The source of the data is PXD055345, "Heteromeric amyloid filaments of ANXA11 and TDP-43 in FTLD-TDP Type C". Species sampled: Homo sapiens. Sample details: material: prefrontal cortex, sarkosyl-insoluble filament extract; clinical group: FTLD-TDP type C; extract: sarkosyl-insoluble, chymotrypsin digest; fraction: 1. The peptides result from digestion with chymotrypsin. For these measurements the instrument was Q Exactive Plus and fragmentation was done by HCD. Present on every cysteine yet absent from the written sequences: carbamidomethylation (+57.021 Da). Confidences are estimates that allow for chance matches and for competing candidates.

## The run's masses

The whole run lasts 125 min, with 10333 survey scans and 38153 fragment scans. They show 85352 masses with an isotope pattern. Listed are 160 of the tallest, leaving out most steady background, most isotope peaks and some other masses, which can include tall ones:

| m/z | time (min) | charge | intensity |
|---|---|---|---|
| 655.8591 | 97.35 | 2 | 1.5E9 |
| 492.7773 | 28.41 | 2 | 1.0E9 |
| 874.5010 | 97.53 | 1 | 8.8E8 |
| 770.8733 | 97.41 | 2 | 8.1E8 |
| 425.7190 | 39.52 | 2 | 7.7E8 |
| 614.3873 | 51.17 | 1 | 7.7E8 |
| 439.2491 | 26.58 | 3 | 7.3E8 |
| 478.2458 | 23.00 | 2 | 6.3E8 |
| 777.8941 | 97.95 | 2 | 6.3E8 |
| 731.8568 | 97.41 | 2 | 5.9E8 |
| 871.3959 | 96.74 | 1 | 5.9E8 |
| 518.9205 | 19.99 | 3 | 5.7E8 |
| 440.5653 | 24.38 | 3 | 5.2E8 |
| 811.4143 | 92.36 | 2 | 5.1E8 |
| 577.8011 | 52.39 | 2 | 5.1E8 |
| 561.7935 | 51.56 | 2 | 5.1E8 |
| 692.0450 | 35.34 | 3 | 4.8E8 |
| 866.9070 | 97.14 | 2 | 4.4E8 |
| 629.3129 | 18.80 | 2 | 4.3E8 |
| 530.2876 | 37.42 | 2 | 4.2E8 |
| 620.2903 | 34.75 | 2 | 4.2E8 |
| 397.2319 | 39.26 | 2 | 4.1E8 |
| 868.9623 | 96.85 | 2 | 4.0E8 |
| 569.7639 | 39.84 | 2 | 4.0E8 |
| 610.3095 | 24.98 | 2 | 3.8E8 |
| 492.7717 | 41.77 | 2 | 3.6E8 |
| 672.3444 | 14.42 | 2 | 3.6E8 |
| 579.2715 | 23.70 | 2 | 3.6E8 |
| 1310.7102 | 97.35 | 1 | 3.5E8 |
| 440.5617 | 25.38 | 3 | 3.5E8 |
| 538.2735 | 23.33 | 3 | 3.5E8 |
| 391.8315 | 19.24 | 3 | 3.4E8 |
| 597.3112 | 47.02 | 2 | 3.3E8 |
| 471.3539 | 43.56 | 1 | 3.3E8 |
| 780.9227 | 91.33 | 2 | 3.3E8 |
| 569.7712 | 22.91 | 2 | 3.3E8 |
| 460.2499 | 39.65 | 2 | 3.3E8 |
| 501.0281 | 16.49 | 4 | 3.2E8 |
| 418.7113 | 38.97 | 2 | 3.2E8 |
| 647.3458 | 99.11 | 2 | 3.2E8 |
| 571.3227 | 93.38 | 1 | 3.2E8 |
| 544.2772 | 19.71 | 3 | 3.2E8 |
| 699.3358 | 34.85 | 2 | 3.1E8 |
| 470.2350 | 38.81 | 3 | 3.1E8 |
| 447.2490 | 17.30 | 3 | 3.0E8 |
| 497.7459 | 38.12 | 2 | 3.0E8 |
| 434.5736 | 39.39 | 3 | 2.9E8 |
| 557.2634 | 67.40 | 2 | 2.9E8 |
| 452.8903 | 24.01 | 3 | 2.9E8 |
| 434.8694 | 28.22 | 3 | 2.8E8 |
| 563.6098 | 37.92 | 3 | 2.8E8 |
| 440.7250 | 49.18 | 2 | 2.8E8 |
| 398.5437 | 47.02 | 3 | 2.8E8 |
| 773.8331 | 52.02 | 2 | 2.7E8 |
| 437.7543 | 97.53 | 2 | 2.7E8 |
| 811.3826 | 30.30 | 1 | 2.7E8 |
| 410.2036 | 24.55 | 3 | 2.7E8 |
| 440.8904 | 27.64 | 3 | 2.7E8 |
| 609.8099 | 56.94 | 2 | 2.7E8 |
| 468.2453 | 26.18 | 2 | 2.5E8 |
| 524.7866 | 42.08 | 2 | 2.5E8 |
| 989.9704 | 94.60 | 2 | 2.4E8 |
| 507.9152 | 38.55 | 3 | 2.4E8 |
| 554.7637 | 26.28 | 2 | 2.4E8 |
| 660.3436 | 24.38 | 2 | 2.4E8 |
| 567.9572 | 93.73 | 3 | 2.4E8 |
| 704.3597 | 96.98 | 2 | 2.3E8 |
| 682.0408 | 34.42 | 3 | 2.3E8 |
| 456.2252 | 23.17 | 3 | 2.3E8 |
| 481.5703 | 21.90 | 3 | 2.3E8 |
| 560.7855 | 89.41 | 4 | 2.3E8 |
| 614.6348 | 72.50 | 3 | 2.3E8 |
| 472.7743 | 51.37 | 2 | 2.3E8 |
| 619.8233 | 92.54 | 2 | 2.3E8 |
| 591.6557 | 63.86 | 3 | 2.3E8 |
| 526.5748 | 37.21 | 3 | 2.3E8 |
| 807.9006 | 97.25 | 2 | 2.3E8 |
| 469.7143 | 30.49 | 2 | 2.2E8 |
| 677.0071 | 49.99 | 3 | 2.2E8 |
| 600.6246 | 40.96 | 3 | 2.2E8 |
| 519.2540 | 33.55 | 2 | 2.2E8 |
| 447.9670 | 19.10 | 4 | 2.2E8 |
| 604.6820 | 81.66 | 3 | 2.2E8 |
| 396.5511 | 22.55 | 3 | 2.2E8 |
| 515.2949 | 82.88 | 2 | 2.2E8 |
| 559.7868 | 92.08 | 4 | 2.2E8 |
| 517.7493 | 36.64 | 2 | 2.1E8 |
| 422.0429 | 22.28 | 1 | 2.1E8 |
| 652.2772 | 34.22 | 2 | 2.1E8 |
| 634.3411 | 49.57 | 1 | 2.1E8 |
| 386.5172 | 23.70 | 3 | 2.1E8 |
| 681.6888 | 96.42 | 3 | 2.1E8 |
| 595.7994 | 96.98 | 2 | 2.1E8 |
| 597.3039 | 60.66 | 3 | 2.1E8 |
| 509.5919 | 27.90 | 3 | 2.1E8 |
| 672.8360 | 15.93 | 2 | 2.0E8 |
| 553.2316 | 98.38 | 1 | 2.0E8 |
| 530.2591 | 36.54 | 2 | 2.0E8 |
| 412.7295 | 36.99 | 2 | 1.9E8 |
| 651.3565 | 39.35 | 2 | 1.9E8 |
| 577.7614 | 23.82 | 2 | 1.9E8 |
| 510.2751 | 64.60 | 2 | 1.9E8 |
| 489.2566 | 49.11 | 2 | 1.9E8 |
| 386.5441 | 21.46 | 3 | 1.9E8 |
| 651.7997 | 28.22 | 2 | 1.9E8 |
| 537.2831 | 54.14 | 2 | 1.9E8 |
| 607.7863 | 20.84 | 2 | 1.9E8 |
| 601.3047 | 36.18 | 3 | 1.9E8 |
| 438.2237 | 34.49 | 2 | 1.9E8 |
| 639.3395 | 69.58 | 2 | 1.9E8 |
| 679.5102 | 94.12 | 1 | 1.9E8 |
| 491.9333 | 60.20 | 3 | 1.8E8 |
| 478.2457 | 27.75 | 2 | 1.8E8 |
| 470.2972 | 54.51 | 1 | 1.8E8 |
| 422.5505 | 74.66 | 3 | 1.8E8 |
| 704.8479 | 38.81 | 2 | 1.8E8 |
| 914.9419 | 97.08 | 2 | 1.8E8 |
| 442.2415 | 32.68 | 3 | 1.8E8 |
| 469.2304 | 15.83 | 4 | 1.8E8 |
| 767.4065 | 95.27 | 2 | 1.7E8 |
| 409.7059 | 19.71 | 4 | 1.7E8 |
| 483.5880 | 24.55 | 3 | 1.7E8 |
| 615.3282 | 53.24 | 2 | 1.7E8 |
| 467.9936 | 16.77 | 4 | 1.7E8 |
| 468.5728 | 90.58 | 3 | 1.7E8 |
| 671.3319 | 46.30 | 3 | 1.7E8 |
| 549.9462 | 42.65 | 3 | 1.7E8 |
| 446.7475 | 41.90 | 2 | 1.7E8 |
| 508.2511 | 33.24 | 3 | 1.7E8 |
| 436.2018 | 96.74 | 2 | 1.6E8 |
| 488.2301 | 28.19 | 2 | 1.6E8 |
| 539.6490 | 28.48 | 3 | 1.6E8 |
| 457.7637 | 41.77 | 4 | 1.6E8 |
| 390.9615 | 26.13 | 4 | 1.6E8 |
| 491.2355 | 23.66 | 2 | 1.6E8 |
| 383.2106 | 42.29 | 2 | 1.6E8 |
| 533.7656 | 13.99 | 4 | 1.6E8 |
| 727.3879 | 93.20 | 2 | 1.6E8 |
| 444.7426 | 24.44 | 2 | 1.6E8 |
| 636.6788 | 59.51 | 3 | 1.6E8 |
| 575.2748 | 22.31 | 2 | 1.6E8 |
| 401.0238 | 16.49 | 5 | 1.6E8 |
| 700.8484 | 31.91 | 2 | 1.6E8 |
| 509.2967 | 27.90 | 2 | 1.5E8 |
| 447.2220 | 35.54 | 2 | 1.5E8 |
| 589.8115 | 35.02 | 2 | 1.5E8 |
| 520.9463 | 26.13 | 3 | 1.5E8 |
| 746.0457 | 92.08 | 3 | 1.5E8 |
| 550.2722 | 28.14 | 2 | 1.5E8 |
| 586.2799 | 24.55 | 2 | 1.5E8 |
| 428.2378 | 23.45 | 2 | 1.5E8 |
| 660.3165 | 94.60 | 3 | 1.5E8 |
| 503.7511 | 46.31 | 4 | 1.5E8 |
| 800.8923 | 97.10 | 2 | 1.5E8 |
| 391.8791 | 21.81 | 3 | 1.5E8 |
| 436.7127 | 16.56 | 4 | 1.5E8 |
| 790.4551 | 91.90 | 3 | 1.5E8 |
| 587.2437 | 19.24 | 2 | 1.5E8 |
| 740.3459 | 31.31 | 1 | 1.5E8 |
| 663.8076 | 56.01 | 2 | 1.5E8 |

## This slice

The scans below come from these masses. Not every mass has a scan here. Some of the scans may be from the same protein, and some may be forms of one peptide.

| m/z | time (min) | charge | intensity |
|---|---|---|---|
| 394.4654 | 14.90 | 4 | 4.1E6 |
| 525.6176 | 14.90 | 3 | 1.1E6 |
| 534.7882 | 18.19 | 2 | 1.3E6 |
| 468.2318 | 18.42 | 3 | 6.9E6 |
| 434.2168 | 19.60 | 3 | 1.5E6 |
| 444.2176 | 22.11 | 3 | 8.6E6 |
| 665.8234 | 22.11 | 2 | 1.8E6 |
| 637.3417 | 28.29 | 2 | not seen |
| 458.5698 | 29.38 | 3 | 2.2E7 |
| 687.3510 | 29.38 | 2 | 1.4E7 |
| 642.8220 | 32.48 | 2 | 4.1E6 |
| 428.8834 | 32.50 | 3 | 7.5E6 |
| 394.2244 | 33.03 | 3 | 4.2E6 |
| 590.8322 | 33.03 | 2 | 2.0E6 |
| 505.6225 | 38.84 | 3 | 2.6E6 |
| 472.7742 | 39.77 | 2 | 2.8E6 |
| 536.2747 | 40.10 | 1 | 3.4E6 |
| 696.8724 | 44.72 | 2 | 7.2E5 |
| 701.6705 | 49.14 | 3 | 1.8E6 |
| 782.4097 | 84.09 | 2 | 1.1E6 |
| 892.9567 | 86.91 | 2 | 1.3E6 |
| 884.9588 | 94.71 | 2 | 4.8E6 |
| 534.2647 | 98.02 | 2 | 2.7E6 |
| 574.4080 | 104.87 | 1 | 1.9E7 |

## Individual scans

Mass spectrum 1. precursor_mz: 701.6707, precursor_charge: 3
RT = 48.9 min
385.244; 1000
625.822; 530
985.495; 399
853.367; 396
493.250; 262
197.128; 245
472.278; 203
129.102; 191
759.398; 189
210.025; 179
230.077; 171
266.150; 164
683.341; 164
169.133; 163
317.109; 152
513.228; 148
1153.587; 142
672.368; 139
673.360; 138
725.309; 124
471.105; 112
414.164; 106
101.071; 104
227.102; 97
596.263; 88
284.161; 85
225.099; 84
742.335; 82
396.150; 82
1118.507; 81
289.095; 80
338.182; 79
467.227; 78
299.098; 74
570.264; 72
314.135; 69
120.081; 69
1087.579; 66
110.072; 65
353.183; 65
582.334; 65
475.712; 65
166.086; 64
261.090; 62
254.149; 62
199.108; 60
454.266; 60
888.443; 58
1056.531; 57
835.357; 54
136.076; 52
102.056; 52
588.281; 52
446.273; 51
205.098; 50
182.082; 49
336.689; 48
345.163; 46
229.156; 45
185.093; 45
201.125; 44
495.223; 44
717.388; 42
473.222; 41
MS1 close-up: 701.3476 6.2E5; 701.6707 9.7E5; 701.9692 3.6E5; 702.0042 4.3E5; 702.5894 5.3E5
Peaks accounted for:
- 446.273: y4
- 672.368: y6
- 336.689: y6++
- 759.398: y7
- 888.443: y8
- 985.495: y9
- 493.250: y9++
- 1056.531: y10
- 1153.587: y11
- 625.822: y12++
- 225.099: b2
- 338.182: b3
- 467.227: b4
- 596.263: b5
- 725.309: b6
- 853.367: b7
- 475.712: b8++
- 1118.507: b10
- 835.357: b7-H2O
- 266.150: internal-PPA
- 314.135: internal-PES
- 101.071: immonium Q
- 102.056: immonium E
- 110.072: immonium H
Top candidate: SHLEEEQPPAPESPESRAL (prob. 99%)
Protein: Microtubule-associated serine/threonine-protein kinase 3 (MAST3, O60307)

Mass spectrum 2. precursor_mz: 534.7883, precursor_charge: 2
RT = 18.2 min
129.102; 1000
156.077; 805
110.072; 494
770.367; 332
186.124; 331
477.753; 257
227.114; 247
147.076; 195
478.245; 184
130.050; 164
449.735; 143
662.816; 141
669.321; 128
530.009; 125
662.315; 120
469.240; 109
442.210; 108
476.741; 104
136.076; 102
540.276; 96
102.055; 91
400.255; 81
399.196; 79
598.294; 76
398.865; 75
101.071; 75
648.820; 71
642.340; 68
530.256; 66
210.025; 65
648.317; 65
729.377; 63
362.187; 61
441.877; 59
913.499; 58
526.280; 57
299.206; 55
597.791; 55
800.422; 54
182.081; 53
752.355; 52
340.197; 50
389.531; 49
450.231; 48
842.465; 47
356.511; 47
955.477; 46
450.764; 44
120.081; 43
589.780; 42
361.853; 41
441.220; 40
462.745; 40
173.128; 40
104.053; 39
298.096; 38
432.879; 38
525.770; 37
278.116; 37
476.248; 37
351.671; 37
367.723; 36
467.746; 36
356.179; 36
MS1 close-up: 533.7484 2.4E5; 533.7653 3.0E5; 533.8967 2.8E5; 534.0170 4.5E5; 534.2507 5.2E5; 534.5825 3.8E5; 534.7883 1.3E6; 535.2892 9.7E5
Peaks accounted for:
- 156.077: y1
- 227.114: y2
- 340.197: y3
- 469.240: y4
- 540.276: y5
- 669.321: y6
- 770.367: y7
- 449.735: y8++
- 955.477: y9
- 478.245: y9++
- 299.206: b3
- 400.255: b4
- 729.377: b7
- 842.465: b8
- 913.499: b9
- 752.355: y7-H2O
- 441.220: y8-NH3++
- 186.124: internal-GK
- 102.055: immonium E
- 110.072: immonium H
Top candidate: LGKTEAEIAH (prob. 99%)
Protein: Flotillin-1 (FLOT1, O75955)

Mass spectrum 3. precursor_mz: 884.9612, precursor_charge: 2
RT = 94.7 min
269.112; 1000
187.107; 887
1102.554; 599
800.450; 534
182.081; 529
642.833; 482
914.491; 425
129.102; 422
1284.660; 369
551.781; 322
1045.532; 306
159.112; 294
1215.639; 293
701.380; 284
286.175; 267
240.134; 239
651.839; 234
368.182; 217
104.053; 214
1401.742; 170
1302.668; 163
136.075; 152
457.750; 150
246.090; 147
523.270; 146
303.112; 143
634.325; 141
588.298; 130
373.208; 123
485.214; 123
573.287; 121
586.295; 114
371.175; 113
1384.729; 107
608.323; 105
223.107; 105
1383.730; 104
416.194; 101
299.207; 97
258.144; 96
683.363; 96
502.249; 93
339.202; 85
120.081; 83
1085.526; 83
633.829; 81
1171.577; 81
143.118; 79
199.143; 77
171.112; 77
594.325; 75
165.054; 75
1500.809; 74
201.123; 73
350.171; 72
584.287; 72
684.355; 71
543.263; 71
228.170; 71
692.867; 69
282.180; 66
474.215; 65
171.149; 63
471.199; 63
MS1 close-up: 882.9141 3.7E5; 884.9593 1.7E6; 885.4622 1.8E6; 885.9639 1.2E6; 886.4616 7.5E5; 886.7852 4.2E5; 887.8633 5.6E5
Peaks accounted for:
- 182.081: y1
- 269.112: y2
- 368.182: y3
- 228.170: b2
- 299.207: b3
- 588.298: b6
- 701.380: b7
- 800.450: b8
- 914.491: b9
- 457.750: b9++
- 1045.532: b10
- 523.270: b10++
- 1102.554: b11
- 551.781: b11++
- 1215.639: b12
- 608.323: b12++
- 1302.668: b13
- 651.839: b13++
- 1401.742: b14
- 1500.809: b15
- 350.171: y3-H2O
- 282.180: b3-NH3
- 684.355: b7-NH3
- 1085.526: b11-NH3
- 543.263: b11-NH3++
- 1284.660: b13-H2O
- 642.833: b13-H2O++
- 1383.730: b14-H2O
- 143.118: internal-VA-CO
- 159.112: internal-SV-CO
- 171.112: internal-VA
- 171.149: internal-VV-CO
- 187.107: internal-SV
- 199.143: internal-VV
- 201.123: internal-IS
- 240.134: internal-VAS-H2O
- 246.090: internal-NM
- 258.144: internal-VAS
- 286.175: internal-SVV
- 303.112: internal-NMG
- 373.208: internal-SVVS
- 416.194: internal-NMGI
- 104.053: immonium M
- 136.075: immonium Y
- 1384.729: b14-H2O isotope
Top candidate: KVASSDLVNMGISVVSY (prob. 99%)
Protein: Flotillin-1 (FLOT1, O75955)

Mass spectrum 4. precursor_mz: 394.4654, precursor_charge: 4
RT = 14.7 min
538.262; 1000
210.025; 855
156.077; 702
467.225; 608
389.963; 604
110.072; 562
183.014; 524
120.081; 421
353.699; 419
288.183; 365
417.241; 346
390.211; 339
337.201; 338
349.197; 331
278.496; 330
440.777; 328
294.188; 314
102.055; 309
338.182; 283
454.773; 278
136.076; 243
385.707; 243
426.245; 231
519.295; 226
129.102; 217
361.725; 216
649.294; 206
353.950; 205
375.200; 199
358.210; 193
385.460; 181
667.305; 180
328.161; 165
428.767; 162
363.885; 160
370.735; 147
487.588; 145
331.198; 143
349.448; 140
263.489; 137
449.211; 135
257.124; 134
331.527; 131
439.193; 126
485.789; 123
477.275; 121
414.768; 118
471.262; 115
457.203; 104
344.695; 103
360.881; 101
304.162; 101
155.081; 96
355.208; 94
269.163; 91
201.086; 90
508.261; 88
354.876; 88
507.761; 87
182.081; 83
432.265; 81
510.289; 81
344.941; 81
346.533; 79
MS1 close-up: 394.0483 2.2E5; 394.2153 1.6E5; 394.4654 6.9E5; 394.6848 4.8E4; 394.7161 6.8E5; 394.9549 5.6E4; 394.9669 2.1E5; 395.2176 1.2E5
Peaks accounted for:
- 182.081: y1
- 338.182: y2
- 467.225: y3
- 538.262: y4
- 667.305: y5
- 201.086: b2
- 454.773: b8++
- 519.295: b9++
- 346.533: b9+++
- 449.211: y3-H2O
- 649.294: y5-H2O
- 361.725: b6-H2O++
- 510.289: b9-H2O++
- 102.055: a1
- 389.963: p-H2O++++
- 390.211: p-NH3++++
- 136.076: immonium Y
Top candidate: EARVRKPAEAERY (prob. 99%)
Protein: Flotillin-1 (FLOT1, O75955)

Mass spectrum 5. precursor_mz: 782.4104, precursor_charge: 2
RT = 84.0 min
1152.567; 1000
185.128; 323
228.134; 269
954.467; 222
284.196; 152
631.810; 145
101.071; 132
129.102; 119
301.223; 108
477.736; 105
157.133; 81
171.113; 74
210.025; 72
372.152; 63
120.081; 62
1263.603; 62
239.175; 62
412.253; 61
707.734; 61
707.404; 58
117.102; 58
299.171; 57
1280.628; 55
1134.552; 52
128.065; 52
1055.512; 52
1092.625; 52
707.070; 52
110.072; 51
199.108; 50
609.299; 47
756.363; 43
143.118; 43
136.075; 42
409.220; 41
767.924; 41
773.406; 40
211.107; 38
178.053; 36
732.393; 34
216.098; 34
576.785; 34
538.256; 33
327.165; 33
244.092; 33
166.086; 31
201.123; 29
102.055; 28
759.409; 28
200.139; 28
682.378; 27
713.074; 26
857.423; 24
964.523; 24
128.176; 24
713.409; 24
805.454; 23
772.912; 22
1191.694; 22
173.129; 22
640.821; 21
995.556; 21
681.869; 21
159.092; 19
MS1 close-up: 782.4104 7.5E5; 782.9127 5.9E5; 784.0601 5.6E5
Peaks accounted for:
- 166.086: y1
- 409.220: y3
- 538.256: y4
- 609.299: y5
- 756.363: y6
- 857.423: y7
- 954.467: y8
- 477.736: y8++
- 1055.512: y9
- 1152.567: y10
- 576.785: y10++
- 1280.628: y11
- 640.821: y11++
- 185.128: b2
- 284.196: b3
- 412.253: b4
- 707.404: b7
- 1134.552: y10-H2O
- 1263.603: y11-NH3
- 631.810: y11-H2O++
- 157.133: a2
- 773.406: p-H2O++
- 143.118: internal-AV-CO
- 171.113: internal-AV
- 199.108: internal-PT
- 200.139: internal-VQ-CO
- 228.134: internal-VQ
- 299.171: internal-AVQ
- 327.165: internal-QPT
- 101.071: immonium Q
- 102.055: immonium E
- 120.081: immonium F
Top candidate: LAVQPTPTFAERSF (prob. 99%)
Protein: Microtubule-associated serine/threonine-protein kinase 3 (MAST3, O60307)

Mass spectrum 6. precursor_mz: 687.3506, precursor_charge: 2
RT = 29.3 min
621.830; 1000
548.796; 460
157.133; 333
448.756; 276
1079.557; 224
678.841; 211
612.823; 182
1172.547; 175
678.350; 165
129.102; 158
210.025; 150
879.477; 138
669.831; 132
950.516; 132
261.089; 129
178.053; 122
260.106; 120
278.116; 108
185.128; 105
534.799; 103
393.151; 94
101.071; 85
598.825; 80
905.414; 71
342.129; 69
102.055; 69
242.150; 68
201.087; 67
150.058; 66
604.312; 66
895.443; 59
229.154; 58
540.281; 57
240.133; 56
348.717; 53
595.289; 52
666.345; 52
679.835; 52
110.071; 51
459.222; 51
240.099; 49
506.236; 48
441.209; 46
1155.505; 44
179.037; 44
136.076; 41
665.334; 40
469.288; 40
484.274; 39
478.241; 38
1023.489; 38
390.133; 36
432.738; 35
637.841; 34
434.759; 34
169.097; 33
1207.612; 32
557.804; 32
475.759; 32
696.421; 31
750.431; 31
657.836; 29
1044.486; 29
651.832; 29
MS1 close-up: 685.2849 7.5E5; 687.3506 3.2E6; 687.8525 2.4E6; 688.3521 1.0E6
Peaks accounted for:
- 150.058: y1
- 278.116: y2
- 905.414: y8
- 595.289: y11++
- 651.832: y12++
- 185.128: b2
- 242.150: b3
- 469.288: b5
- 696.421: b7
- 348.717: b7++
- 448.756: b9++
- 484.274: b10++
- 548.796: b11++
- 612.823: b12++
- 260.106: y2-H2O
- 261.089: y2-NH3
- 390.133: y3-NH3
- 1044.486: y9-NH3
- 1172.547: y11-NH3
- 750.431: b8-NH3
- 879.477: b9-NH3
- 950.516: b10-NH3
- 475.759: b10-NH3++
- 1079.557: b11-NH3
- 540.281: b11-NH3++
- 1207.612: b12-NH3
- 604.312: b12-NH3++
- 157.133: a2
- 678.350: p-H2O++
- 678.841: p-NH3++
- 201.087: internal-AE
- 101.071: immonium Q
- 102.055: immonium E
Top candidate: AIGARARAEAEQM (prob. 99%)
Protein: Flotillin-1 (FLOT1, O75955)

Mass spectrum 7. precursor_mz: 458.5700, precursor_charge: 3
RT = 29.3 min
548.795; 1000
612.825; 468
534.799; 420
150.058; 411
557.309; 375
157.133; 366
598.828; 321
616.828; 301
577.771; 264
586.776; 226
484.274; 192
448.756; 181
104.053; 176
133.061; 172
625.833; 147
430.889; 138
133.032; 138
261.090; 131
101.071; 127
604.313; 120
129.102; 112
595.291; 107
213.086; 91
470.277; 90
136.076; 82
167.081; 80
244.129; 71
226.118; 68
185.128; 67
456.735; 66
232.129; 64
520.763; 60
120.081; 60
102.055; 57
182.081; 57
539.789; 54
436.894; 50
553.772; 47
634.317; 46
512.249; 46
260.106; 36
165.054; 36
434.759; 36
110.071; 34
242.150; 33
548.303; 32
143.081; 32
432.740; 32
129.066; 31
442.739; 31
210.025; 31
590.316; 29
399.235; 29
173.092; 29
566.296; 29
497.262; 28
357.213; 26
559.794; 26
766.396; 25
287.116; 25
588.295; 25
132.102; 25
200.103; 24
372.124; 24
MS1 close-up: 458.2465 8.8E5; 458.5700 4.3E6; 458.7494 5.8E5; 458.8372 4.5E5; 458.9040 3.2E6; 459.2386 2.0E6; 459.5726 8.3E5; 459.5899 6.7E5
Same neutral mass as scan 6, in a different charge state and at about the same time. Recurring here: scan 6's b2, b3, b9++, b10++, b11++, b12++, y1 and y11++.
Peaks accounted for:
- 150.058: y1
- 595.291: y11++
- 185.128: b2
- 242.150: b3
- 448.756: b9++
- 484.274: b10++
- 548.795: b11++
- 612.825: b12++
- 260.106: y2-H2O
- 261.090: y2-NH3
- 586.776: y11-NH3++
- 539.789: b11-H2O++
- 604.313: b12-NH3++
- 157.133: a2
- 129.066: internal-GA
- 101.071: immonium Q
- 102.055: immonium E
- 104.053: immonium M
Top candidate: AIGARARAEAEQM (prob. 99%)
Protein: Flotillin-1 (FLOT1, O75955)

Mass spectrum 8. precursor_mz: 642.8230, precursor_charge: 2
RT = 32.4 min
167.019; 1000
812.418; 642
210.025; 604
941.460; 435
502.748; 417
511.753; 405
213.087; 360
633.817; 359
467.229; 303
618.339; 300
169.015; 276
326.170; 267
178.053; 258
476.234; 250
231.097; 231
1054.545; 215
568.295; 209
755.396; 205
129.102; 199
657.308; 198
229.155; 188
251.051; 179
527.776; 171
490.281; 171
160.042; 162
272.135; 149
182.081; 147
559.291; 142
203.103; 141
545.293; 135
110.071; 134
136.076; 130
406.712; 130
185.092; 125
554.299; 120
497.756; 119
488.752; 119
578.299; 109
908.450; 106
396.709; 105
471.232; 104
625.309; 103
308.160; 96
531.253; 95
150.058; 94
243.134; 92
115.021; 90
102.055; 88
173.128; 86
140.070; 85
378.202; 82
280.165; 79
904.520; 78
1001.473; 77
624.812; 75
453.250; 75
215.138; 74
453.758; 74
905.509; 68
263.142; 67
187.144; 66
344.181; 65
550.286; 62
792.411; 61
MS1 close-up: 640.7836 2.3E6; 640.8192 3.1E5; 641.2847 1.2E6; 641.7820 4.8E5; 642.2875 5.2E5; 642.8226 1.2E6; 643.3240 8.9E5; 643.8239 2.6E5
Peaks accounted for:
- 150.058: y1
- 263.142: y2
- 490.281: y4
- 618.339: y5
- 755.396: y6
- 378.202: y6++
- 812.418: y7
- 406.712: y7++
- 941.460: y8
- 471.232: y8++
- 1054.545: y9
- 527.776: y9++
- 578.299: y10++
- 231.097: b2
- 344.181: b3
- 476.234: b8++
- 511.753: b9++
- 568.295: b10++
- 213.087: b2-H2O
- 326.170: b3-H2O
- 467.229: b8-H2O++
- 502.748: b9-H2O++
- 559.291: b10-H2O++
- 102.055: a1
- 203.103: a2
- 633.817: p-H2O++
- 187.144: internal-TL-CO
- 215.138: internal-TL
- 243.134: internal-LE
- 110.071: immonium H
Top candidate: ETLEGHQRAIM (prob. 99%)
Protein: Flotillin-1 (FLOT1, O75955)

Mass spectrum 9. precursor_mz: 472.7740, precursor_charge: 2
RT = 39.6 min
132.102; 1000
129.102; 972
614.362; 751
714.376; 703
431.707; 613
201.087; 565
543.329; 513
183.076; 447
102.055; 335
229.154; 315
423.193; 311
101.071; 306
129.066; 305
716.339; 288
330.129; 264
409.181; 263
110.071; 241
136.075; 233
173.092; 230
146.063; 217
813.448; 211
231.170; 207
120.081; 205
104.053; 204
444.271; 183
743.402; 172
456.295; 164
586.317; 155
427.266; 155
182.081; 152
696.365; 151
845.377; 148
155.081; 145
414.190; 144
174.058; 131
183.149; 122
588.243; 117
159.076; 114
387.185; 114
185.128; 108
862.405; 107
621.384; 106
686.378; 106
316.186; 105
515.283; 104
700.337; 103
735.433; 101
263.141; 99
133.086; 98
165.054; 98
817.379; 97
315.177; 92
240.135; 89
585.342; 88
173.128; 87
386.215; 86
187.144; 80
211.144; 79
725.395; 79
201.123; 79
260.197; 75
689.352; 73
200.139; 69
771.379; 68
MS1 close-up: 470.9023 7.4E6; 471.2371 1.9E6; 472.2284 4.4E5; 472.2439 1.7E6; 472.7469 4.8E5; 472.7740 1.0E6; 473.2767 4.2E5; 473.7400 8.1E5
Peaks accounted for:
- 132.102: y1
- 231.170: y2
- 129.066: b2
- 427.266: b5
- 585.342: b7
- 714.376: b8
- 813.448: b9
- 696.365: b8-H2O
- 101.071: a2
- 387.185: internal-VTGE
- 102.055: immonium E
Top candidate: GAAKVTGEVL (prob. 99%)
Protein: Flotillin-1 (FLOT1, O75955)

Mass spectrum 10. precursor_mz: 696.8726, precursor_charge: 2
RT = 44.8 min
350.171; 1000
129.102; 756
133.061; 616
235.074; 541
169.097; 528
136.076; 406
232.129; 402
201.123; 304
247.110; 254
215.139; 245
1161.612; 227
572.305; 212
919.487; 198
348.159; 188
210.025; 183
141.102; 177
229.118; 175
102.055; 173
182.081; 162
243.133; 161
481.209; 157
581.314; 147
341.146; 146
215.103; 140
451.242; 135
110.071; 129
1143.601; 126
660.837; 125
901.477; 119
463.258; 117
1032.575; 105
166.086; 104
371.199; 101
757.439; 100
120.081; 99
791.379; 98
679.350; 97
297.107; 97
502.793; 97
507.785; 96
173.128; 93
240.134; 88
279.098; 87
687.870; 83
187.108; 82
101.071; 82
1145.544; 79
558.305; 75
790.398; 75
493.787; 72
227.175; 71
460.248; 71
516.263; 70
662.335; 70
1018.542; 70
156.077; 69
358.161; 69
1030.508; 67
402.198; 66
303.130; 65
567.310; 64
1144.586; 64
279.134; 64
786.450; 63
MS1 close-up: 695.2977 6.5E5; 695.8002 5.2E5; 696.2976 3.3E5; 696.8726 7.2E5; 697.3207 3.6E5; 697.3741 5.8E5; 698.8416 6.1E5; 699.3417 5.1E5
Peaks accounted for:
- 133.061: y1
- 232.129: y2
- 243.133: b2
- 919.487: b8
- 460.248: b8++
- 1032.575: b9
- 1161.612: b10
- 581.314: b10++
- 215.103: y2-NH3
- 786.450: b7-H2O
- 901.477: b8-H2O
- 451.242: b8-H2O++
- 507.785: b9-H2O++
- 1143.601: b10-H2O
- 1144.586: b10-NH3
- 572.305: b10-H2O++
- 102.055: a1
- 215.139: a2
- 687.870: p-H2O++
- 358.161: internal-DIE
- 136.076: immonium Y
Top candidate: ELKKAAYDIEVN (prob. 90%)
Protein: Flotillin-1 (FLOT1, O75955)

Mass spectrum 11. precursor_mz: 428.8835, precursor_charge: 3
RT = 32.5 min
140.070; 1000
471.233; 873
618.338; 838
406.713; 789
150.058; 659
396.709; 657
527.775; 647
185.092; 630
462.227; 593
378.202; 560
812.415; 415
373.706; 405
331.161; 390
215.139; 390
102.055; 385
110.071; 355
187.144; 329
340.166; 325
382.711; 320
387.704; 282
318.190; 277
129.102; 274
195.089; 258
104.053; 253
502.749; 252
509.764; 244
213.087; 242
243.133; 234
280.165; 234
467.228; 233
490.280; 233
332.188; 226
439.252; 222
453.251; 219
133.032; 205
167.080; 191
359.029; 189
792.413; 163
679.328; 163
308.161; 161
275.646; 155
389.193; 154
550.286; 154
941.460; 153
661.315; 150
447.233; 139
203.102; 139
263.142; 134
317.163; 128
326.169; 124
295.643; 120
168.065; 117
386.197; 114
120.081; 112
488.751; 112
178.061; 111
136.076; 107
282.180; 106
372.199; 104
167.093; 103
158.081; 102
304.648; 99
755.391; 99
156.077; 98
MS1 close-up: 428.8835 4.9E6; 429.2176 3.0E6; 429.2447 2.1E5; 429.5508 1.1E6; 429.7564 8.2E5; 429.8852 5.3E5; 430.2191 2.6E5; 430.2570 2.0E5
The same neutral mass as scan 8, at another charge and at about the same time. The peaks in common include scan 8's y5, y6, y6++, y7, y7++, y8, y8++ and y9++.
Peaks accounted for:
- 150.058: y1
- 263.142: y2
- 490.280: y4
- 618.338: y5
- 755.391: y6
- 378.202: y6++
- 812.415: y7
- 406.713: y7++
- 941.460: y8
- 471.233: y8++
- 527.775: y9++
- 462.227: y8-H2O++
- 213.087: b2-H2O
- 326.169: b3-H2O
- 467.228: b8-H2O++
- 502.749: b9-H2O++
- 102.055: a1
- 203.102: a2
- 167.093: internal-GH-CO
- 187.144: internal-TL-CO
- 195.089: internal-GH
- 215.139: internal-TL
- 243.133: internal-LE
- 104.053: immonium M
- 110.071: immonium H
Top candidate: ETLEGHQRAIM (prob. 99%)
Protein: Flotillin-1 (FLOT1, O75955)

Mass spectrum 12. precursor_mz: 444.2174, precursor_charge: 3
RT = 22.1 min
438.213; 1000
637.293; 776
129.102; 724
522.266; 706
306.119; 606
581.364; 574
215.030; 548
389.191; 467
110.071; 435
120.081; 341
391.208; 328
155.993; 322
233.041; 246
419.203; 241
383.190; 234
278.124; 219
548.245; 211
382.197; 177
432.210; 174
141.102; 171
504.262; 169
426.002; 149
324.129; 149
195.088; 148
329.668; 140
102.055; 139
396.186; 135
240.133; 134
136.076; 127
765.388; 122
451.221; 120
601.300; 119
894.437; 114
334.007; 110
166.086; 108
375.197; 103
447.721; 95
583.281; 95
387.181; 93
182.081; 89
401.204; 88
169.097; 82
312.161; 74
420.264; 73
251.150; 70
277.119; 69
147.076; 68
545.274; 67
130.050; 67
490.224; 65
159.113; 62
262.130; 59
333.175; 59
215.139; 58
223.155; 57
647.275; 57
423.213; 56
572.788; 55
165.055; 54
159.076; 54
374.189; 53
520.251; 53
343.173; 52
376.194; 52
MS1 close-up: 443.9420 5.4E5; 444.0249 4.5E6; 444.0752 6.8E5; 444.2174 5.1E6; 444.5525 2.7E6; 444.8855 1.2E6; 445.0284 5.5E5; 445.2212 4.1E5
Peaks accounted for:
- 166.086: y1
- 522.266: y4
- 637.293: y5
- 765.388: y6
- 894.437: y7
- 447.721: y7++
- 504.262: y8++
- 572.788: y9++
- 382.197: y9+++
- 601.300: y10++
- 401.204: y10+++
- 324.129: b3
- 583.281: b10++
- 277.119: y2-H2O
- 374.189: y6-H2O++
- 306.119: b3-H2O
- 419.203: b4-H2O
- 548.245: b5-H2O
- 396.186: b7-H2O++
- 102.055: a1
- 159.076: a2
- 438.213: p-H2O+++
- 195.088: internal-GH
- 223.155: internal-HI-CO
- 251.150: internal-HI
- 343.173: internal-DAR
- 110.071: immonium H
- 120.081: immonium F
Top candidate: EGHIEKDAREF (prob. 99%)
Protein: Microtubule-associated serine/threonine-protein kinase 3 (MAST3, O60307) (or a close relative)

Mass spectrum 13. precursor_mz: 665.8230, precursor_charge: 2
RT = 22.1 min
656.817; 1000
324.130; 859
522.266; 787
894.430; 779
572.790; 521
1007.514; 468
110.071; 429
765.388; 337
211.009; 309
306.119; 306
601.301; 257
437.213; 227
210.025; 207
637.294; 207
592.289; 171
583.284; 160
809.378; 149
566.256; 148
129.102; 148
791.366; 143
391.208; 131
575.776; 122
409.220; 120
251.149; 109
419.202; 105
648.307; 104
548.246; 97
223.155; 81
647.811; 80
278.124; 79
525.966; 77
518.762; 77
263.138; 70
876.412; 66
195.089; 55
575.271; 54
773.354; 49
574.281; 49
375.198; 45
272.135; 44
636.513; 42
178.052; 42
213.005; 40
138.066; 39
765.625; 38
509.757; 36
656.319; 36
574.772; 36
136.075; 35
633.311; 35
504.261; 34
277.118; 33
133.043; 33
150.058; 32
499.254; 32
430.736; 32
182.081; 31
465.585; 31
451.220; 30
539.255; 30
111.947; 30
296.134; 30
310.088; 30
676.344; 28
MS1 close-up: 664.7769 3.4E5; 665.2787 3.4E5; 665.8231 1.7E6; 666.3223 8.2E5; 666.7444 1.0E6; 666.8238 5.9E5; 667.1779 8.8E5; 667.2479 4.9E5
The same neutral mass as scan 12, in a different charge state and at about the same time. The peaks in common include scan 12's b10++, y4, y5, y6, y7, y8++, y9++ and y10++.
Peaks accounted for:
- 522.266: y4
- 637.294: y5
- 765.388: y6
- 894.430: y7
- 1007.514: y8
- 504.261: y8++
- 572.790: y9++
- 601.301: y10++
- 324.130: b3
- 437.213: b4
- 566.256: b5
- 809.378: b7
- 518.762: b9++
- 583.284: b10++
- 277.118: y2-H2O
- 876.412: y7-H2O
- 306.119: b3-H2O
- 419.202: b4-H2O
- 548.246: b5-H2O
- 676.344: b6-H2O
- 791.366: b7-H2O
- 509.757: b9-H2O++
- 574.281: b10-H2O++
- 574.772: b10-NH3++
- 296.134: a3
- 409.220: a4
- 656.817: p-H2O++
- 195.089: internal-GH
- 223.155: internal-HI-CO
- 251.149: internal-HI
- 110.071: immonium H
Top candidate: EGHIEKDAREF (prob. 99%)
Protein: Microtubule-associated serine/threonine-protein kinase 3 (MAST3, O60307) (or a close relative)

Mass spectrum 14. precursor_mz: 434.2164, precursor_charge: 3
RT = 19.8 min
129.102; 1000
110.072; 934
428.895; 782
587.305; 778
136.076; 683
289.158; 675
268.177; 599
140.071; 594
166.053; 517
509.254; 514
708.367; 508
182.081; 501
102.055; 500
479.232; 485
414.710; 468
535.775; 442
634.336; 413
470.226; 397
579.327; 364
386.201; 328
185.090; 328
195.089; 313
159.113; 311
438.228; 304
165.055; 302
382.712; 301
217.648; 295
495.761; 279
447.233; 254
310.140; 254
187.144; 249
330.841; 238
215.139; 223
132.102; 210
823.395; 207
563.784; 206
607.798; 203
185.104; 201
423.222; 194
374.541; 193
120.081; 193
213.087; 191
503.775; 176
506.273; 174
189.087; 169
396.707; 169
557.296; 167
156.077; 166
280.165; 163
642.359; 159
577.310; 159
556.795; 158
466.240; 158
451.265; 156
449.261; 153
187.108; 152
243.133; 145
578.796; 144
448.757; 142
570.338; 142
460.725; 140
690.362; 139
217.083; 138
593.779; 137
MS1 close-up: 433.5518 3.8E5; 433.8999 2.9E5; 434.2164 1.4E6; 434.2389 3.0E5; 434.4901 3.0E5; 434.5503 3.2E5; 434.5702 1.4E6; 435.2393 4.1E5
Against scan 8, the neutral mass is about 16.00 Da heavier. Shifted by that mass, divided by the ion's charge: that scan's y1 to 166.053, y4 to 506.273, y5 to 634.336, y6++ to 386.201, y7++ to 414.710.
Peaks accounted for:
- 166.053: y1
- 506.273: y4
- 634.336: y5
- 386.201: y6++
- 414.710: y7++
- 479.232: y8++
- 535.775: y9++
- 215.139: y2-CH4SO
- 570.338: y5-CH4SO
- 382.712: y7-CH4SO++
- 447.233: y8-CH4SO++
- 470.226: y8-H2O++
- 503.775: y9-CH4SO++
- 213.087: b2-H2O
- 102.055: a1
- 110.072: immonium H
Top candidate: ETLEGHQRAIM[Oxidation] (prob. 99%)
Protein: Flotillin-1 (FLOT1, O75955)

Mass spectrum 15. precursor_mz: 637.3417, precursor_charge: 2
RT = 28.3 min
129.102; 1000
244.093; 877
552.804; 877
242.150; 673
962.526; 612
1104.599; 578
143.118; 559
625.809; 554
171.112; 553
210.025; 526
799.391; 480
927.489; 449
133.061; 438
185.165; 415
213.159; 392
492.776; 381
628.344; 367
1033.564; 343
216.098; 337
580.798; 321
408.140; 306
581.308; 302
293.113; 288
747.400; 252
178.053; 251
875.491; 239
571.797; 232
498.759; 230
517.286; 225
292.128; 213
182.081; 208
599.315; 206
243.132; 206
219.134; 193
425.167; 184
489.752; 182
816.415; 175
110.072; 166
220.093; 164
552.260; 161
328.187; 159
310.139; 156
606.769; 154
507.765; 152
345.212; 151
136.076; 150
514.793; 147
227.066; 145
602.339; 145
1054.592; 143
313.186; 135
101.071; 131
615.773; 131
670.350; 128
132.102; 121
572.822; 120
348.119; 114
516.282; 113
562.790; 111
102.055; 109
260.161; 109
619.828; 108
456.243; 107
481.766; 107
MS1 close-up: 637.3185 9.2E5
Peaks accounted for:
- 132.102: y1
- 260.161: y2
- 572.822: y10++
- 599.315: b5
- 670.350: b6
- 799.391: b7
- 927.489: b8
- 507.765: b9++
- 571.797: b10++
- 242.150: y2-H2O
- 243.132: y2-NH3
- 581.308: b5-H2O
- 498.759: b9-H2O++
- 562.790: b10-H2O++
- 102.055: a1
- 628.344: p-H2O++
- 101.071: immonium Q
Top candidate: ERLAEAEKSQL (prob. 98%)
Protein: Flotillin-1 (FLOT1, O75955)

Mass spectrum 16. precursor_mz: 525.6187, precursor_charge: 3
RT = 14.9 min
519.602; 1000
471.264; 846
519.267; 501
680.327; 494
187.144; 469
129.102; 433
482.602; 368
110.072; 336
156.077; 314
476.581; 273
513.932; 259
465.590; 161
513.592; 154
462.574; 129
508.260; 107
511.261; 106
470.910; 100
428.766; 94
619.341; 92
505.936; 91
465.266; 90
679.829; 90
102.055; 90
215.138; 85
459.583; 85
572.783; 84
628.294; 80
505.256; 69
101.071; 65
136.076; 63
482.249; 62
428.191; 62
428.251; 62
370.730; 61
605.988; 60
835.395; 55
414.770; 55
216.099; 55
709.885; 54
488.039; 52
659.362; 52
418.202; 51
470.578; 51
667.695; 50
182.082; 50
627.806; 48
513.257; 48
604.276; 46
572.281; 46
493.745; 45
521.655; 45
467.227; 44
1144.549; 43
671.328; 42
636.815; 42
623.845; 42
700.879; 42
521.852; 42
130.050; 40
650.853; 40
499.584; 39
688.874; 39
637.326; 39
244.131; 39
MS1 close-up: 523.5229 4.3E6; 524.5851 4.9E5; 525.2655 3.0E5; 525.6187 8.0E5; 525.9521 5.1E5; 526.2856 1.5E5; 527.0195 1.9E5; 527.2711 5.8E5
Peaks accounted for:
- 182.082: y1
- 467.227: y3
- 835.395: y7
- 418.202: y7++
- 482.249: y8++
- 482.602: y12+++
- 370.730: b6++
- 619.341: b11++
- 688.874: b12-NH3++
- 102.055: a1
- 136.076: immonium Y
Top candidate: EARVRKPAEAERY (prob. 90%)
Protein: Flotillin-1 (FLOT1, O75955)

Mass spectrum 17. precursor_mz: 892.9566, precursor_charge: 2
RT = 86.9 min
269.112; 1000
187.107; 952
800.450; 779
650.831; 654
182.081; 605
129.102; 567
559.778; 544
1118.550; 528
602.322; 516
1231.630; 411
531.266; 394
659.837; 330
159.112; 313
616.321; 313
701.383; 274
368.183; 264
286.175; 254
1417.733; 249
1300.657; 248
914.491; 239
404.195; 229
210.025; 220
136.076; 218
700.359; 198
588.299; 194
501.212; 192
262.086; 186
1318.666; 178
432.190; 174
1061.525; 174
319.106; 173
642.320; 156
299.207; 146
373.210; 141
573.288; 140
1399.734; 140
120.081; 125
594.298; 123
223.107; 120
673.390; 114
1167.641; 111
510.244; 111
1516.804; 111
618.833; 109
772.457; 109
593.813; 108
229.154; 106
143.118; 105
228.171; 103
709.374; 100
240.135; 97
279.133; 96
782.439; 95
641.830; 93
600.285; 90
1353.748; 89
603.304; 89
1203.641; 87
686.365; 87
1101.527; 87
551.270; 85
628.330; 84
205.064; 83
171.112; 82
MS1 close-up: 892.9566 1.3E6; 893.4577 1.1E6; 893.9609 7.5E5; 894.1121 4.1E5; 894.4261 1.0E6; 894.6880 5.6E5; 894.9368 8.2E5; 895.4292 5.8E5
Against scan 3, the neutral mass is about 15.99 Da heavier. Shared peaks include scan 3's b3, b6, b7, b8, b9, y1, y2 and y3. Moved by the same mass, divided by the ion's charge: scan 3's b10 to 1061.525, b10++ to 531.266, b11 to 1118.550, b11++ to 559.778, b12 to 1231.630.
Peaks accounted for:
- 182.081: y1
- 269.112: y2
- 368.183: y3
- 228.171: b2
- 299.207: b3
- 588.299: b6
- 701.383: b7
- 800.450: b8
- 914.491: b9
- 1061.525: b10
- 531.266: b10++
- 1118.550: b11
- 559.778: b11++
- 1231.630: b12
- 616.321: b12++
- 1318.666: b13
- 659.837: b13++
- 1417.733: b14
- 709.374: b14++
- 1516.804: b15
- 782.439: b8-H2O
- 1101.527: b11-NH3
- 551.270: b11-NH3++
- 1167.641: b12-CH4SO
- 1300.657: b13-H2O
- 650.831: b13-H2O++
- 1399.734: b14-H2O
- 700.359: b14-H2O++
- 673.390: a7
- 772.457: a8
- 1203.641: a12
- 143.118: internal-VA-CO
- 159.112: internal-SV-CO
- 171.112: internal-VA
- 187.107: internal-SV
- 205.064: internal-M[Oxidation]G
- 262.086: internal-NM[Oxidation]
- 286.175: internal-SVV
- 319.106: internal-NM[Oxidation]G
- 373.210: internal-SVVS
- 432.190: internal-NM[Oxidation]GI
- 136.076: immonium Y
Top candidate: KVASSDLVNM[Oxidation]GISVVSY (prob. 99%)
Protein: Flotillin-1 (FLOT1, O75955)

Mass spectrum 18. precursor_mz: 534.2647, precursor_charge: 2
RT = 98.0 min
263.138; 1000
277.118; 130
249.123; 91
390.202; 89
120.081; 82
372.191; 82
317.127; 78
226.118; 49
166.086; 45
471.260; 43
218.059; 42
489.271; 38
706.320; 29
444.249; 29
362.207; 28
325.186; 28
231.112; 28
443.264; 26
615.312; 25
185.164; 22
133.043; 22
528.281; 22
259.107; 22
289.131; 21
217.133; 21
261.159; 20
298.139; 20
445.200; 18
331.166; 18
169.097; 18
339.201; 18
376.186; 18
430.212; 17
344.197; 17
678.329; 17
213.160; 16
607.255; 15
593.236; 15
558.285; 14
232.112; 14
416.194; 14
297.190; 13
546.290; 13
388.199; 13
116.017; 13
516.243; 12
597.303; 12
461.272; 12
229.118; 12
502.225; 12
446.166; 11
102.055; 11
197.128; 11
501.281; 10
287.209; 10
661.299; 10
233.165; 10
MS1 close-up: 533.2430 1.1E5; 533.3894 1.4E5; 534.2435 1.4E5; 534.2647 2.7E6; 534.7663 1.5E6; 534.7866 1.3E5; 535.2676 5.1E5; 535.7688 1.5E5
Peaks accounted for:
- 166.086: y1
- 263.138: y2
- 362.207: y3
- 678.329: y6
- 277.118: b2
- 390.202: b3
- 489.271: b4
- 546.290: b5
- 706.320: b6
- 344.197: y3-H2O
- 259.107: b2-H2O
- 372.191: b3-H2O
- 471.260: b4-H2O
- 528.281: b5-H2O
- 102.055: a1
- 249.123: a2
- 461.272: a4
- 185.164: internal-LV-CO
- 197.128: internal-VP
- 213.160: internal-LV
- 218.059: internal-GC
- 233.165: internal-FL-CO
- 261.159: internal-FL
- 317.127: internal-VGC
- 416.194: internal-VGCV
- 430.212: internal-LVGC
- 120.081: immonium F
- 133.043: immonium C(cam)
Top candidate: EFLVGCVPF (prob. 99%)
Protein: Microtubule-associated serine/threonine-protein kinase 3 (MAST3, O60307) (or a close relative)

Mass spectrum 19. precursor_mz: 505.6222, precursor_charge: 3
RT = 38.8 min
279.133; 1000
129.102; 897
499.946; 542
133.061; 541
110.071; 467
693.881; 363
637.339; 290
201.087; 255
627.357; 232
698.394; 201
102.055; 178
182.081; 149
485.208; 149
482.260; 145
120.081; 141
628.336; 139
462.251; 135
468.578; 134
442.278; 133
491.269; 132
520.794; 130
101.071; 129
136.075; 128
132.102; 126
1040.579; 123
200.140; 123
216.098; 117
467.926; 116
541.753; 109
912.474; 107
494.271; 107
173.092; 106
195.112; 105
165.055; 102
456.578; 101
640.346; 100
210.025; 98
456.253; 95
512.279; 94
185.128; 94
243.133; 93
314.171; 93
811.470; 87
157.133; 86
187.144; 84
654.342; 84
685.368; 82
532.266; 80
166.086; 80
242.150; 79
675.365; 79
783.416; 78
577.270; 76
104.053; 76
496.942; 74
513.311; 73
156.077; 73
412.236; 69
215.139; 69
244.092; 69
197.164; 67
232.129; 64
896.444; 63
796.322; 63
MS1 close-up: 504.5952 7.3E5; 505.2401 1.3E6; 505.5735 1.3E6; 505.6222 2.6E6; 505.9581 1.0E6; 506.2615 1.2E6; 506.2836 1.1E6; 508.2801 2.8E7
Peaks accounted for:
- 132.102: y1
- 675.365: y6
- 637.339: y11++
- 693.881: y12++
- 1040.579: b9
- 520.794: b9++
- 242.150: y2-H2O
- 243.133: y2-NH3
- 628.336: y11-H2O++
- 685.368: y12-NH3++
- 412.236: b7-NH3++
- 512.279: b9-NH3++
- 499.946: p-NH3+++
- 314.171: internal-LAE
- 101.071: immonium Q
- 102.055: immonium E
Top candidate: KLERLAEAEKSQL (prob. 90%)
Protein: Flotillin-1 (FLOT1, O75955)

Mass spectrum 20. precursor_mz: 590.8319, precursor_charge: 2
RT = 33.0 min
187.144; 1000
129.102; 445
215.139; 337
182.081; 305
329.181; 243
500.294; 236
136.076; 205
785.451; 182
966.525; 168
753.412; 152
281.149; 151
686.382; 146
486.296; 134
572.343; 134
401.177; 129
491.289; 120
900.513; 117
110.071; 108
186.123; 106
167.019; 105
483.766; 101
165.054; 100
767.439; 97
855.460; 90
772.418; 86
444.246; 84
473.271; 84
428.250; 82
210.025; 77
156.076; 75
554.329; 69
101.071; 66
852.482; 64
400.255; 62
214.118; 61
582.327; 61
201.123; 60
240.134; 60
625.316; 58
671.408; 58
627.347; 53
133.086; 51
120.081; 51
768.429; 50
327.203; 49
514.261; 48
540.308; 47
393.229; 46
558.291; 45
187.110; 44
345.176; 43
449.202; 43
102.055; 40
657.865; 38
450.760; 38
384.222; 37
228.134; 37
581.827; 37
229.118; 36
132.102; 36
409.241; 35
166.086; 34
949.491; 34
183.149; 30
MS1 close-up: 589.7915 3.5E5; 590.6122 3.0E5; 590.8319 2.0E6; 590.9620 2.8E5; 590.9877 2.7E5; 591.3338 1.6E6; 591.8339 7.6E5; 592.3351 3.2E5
Peaks accounted for:
- 182.081: y1
- 281.149: y2
- 409.241: y3
- 625.316: y5
- 753.412: y6
- 852.482: y7
- 966.525: y8
- 483.766: y8++
- 540.308: y9++
- 215.139: b2
- 329.181: b3
- 428.250: b4
- 772.418: b7
- 900.513: b8
- 450.760: b8++
- 500.294: b9++
- 949.491: y8-NH3
- 491.289: b9-H2O++
- 187.144: a2
- 400.255: a4
- 581.827: p-H2O++
- 186.123: internal-NV-CO
- 214.118: internal-NV
- 228.134: internal-LN
- 327.203: internal-LNV
- 345.176: internal-KSE
- 444.246: internal-VKSE
- 473.271: internal-KSEK
- 102.055: immonium E
- 136.076: immonium Y
Top candidate: TLNVKSEKVY (prob. 99%)
Protein: Flotillin-1 (FLOT1, O75955)

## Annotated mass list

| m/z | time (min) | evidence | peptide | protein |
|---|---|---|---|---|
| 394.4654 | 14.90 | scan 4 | EARVRKPAEAERY | FLOT1 |
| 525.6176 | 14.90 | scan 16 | EARVRKPAEAERY | FLOT1 |
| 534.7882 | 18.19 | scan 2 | LGKTEAEIAH | FLOT1 |
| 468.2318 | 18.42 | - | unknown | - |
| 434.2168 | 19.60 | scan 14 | ETLEGHQRAIM[Oxidation] | FLOT1 |
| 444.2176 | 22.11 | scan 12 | EGHIEKDAREF | MAST3 (or a close relative) |
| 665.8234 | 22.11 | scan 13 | EGHIEKDAREF | MAST3 (or a close relative) |
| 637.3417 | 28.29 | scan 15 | ERLAEAEKSQL | FLOT1 |
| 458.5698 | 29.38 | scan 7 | AIGARARAEAEQM | FLOT1 |
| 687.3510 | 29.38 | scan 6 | AIGARARAEAEQM | FLOT1 |
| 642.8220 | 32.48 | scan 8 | ETLEGHQRAIM | FLOT1 |
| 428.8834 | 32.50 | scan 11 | ETLEGHQRAIM | FLOT1 |
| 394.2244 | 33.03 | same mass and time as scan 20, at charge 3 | TLNVKSEKVY | FLOT1 |
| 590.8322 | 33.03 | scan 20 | TLNVKSEKVY | FLOT1 |
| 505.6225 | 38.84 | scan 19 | KLERLAEAEKSQL | FLOT1 |
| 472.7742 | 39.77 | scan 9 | GAAKVTGEVL | FLOT1 |
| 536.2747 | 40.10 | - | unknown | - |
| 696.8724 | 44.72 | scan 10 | ELKKAAYDIEVN | FLOT1 |
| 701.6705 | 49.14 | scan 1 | SHLEEEQPPAPESPESRAL | MAST3 |
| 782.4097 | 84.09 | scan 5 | LAVQPTPTFAERSF | MAST3 |
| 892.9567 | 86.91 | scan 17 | KVASSDLVNM[Oxidation]GISVVSY | FLOT1 |
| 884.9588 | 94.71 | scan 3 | KVASSDLVNMGISVVSY | FLOT1 |
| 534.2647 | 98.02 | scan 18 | EFLVGCVPF | MAST3 (or a close relative) |
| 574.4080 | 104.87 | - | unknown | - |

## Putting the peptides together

- Scans 1, 5, 12, 13 and 18: 4 peptides of Microtubule-associated serine/threonine-protein kinase 3 (MAST3, O60307). These scans cover residues 336-354, 525-535, 572-580 and 714-727 of its 1309 residues. 2 of the peptides could also come from a close relative.
- Scans 2, 3, 4, 6, 7, 8, 9, 10, 11, 14, 15, 16, 17, 19 and 20: 10 peptides of Flotillin-1 (FLOT1, O75955). These scans cover residues 47-56, 89-98, 102-112, 133-149, 217-228, 280-305, 326-338 and 389-398 of its 427 residues.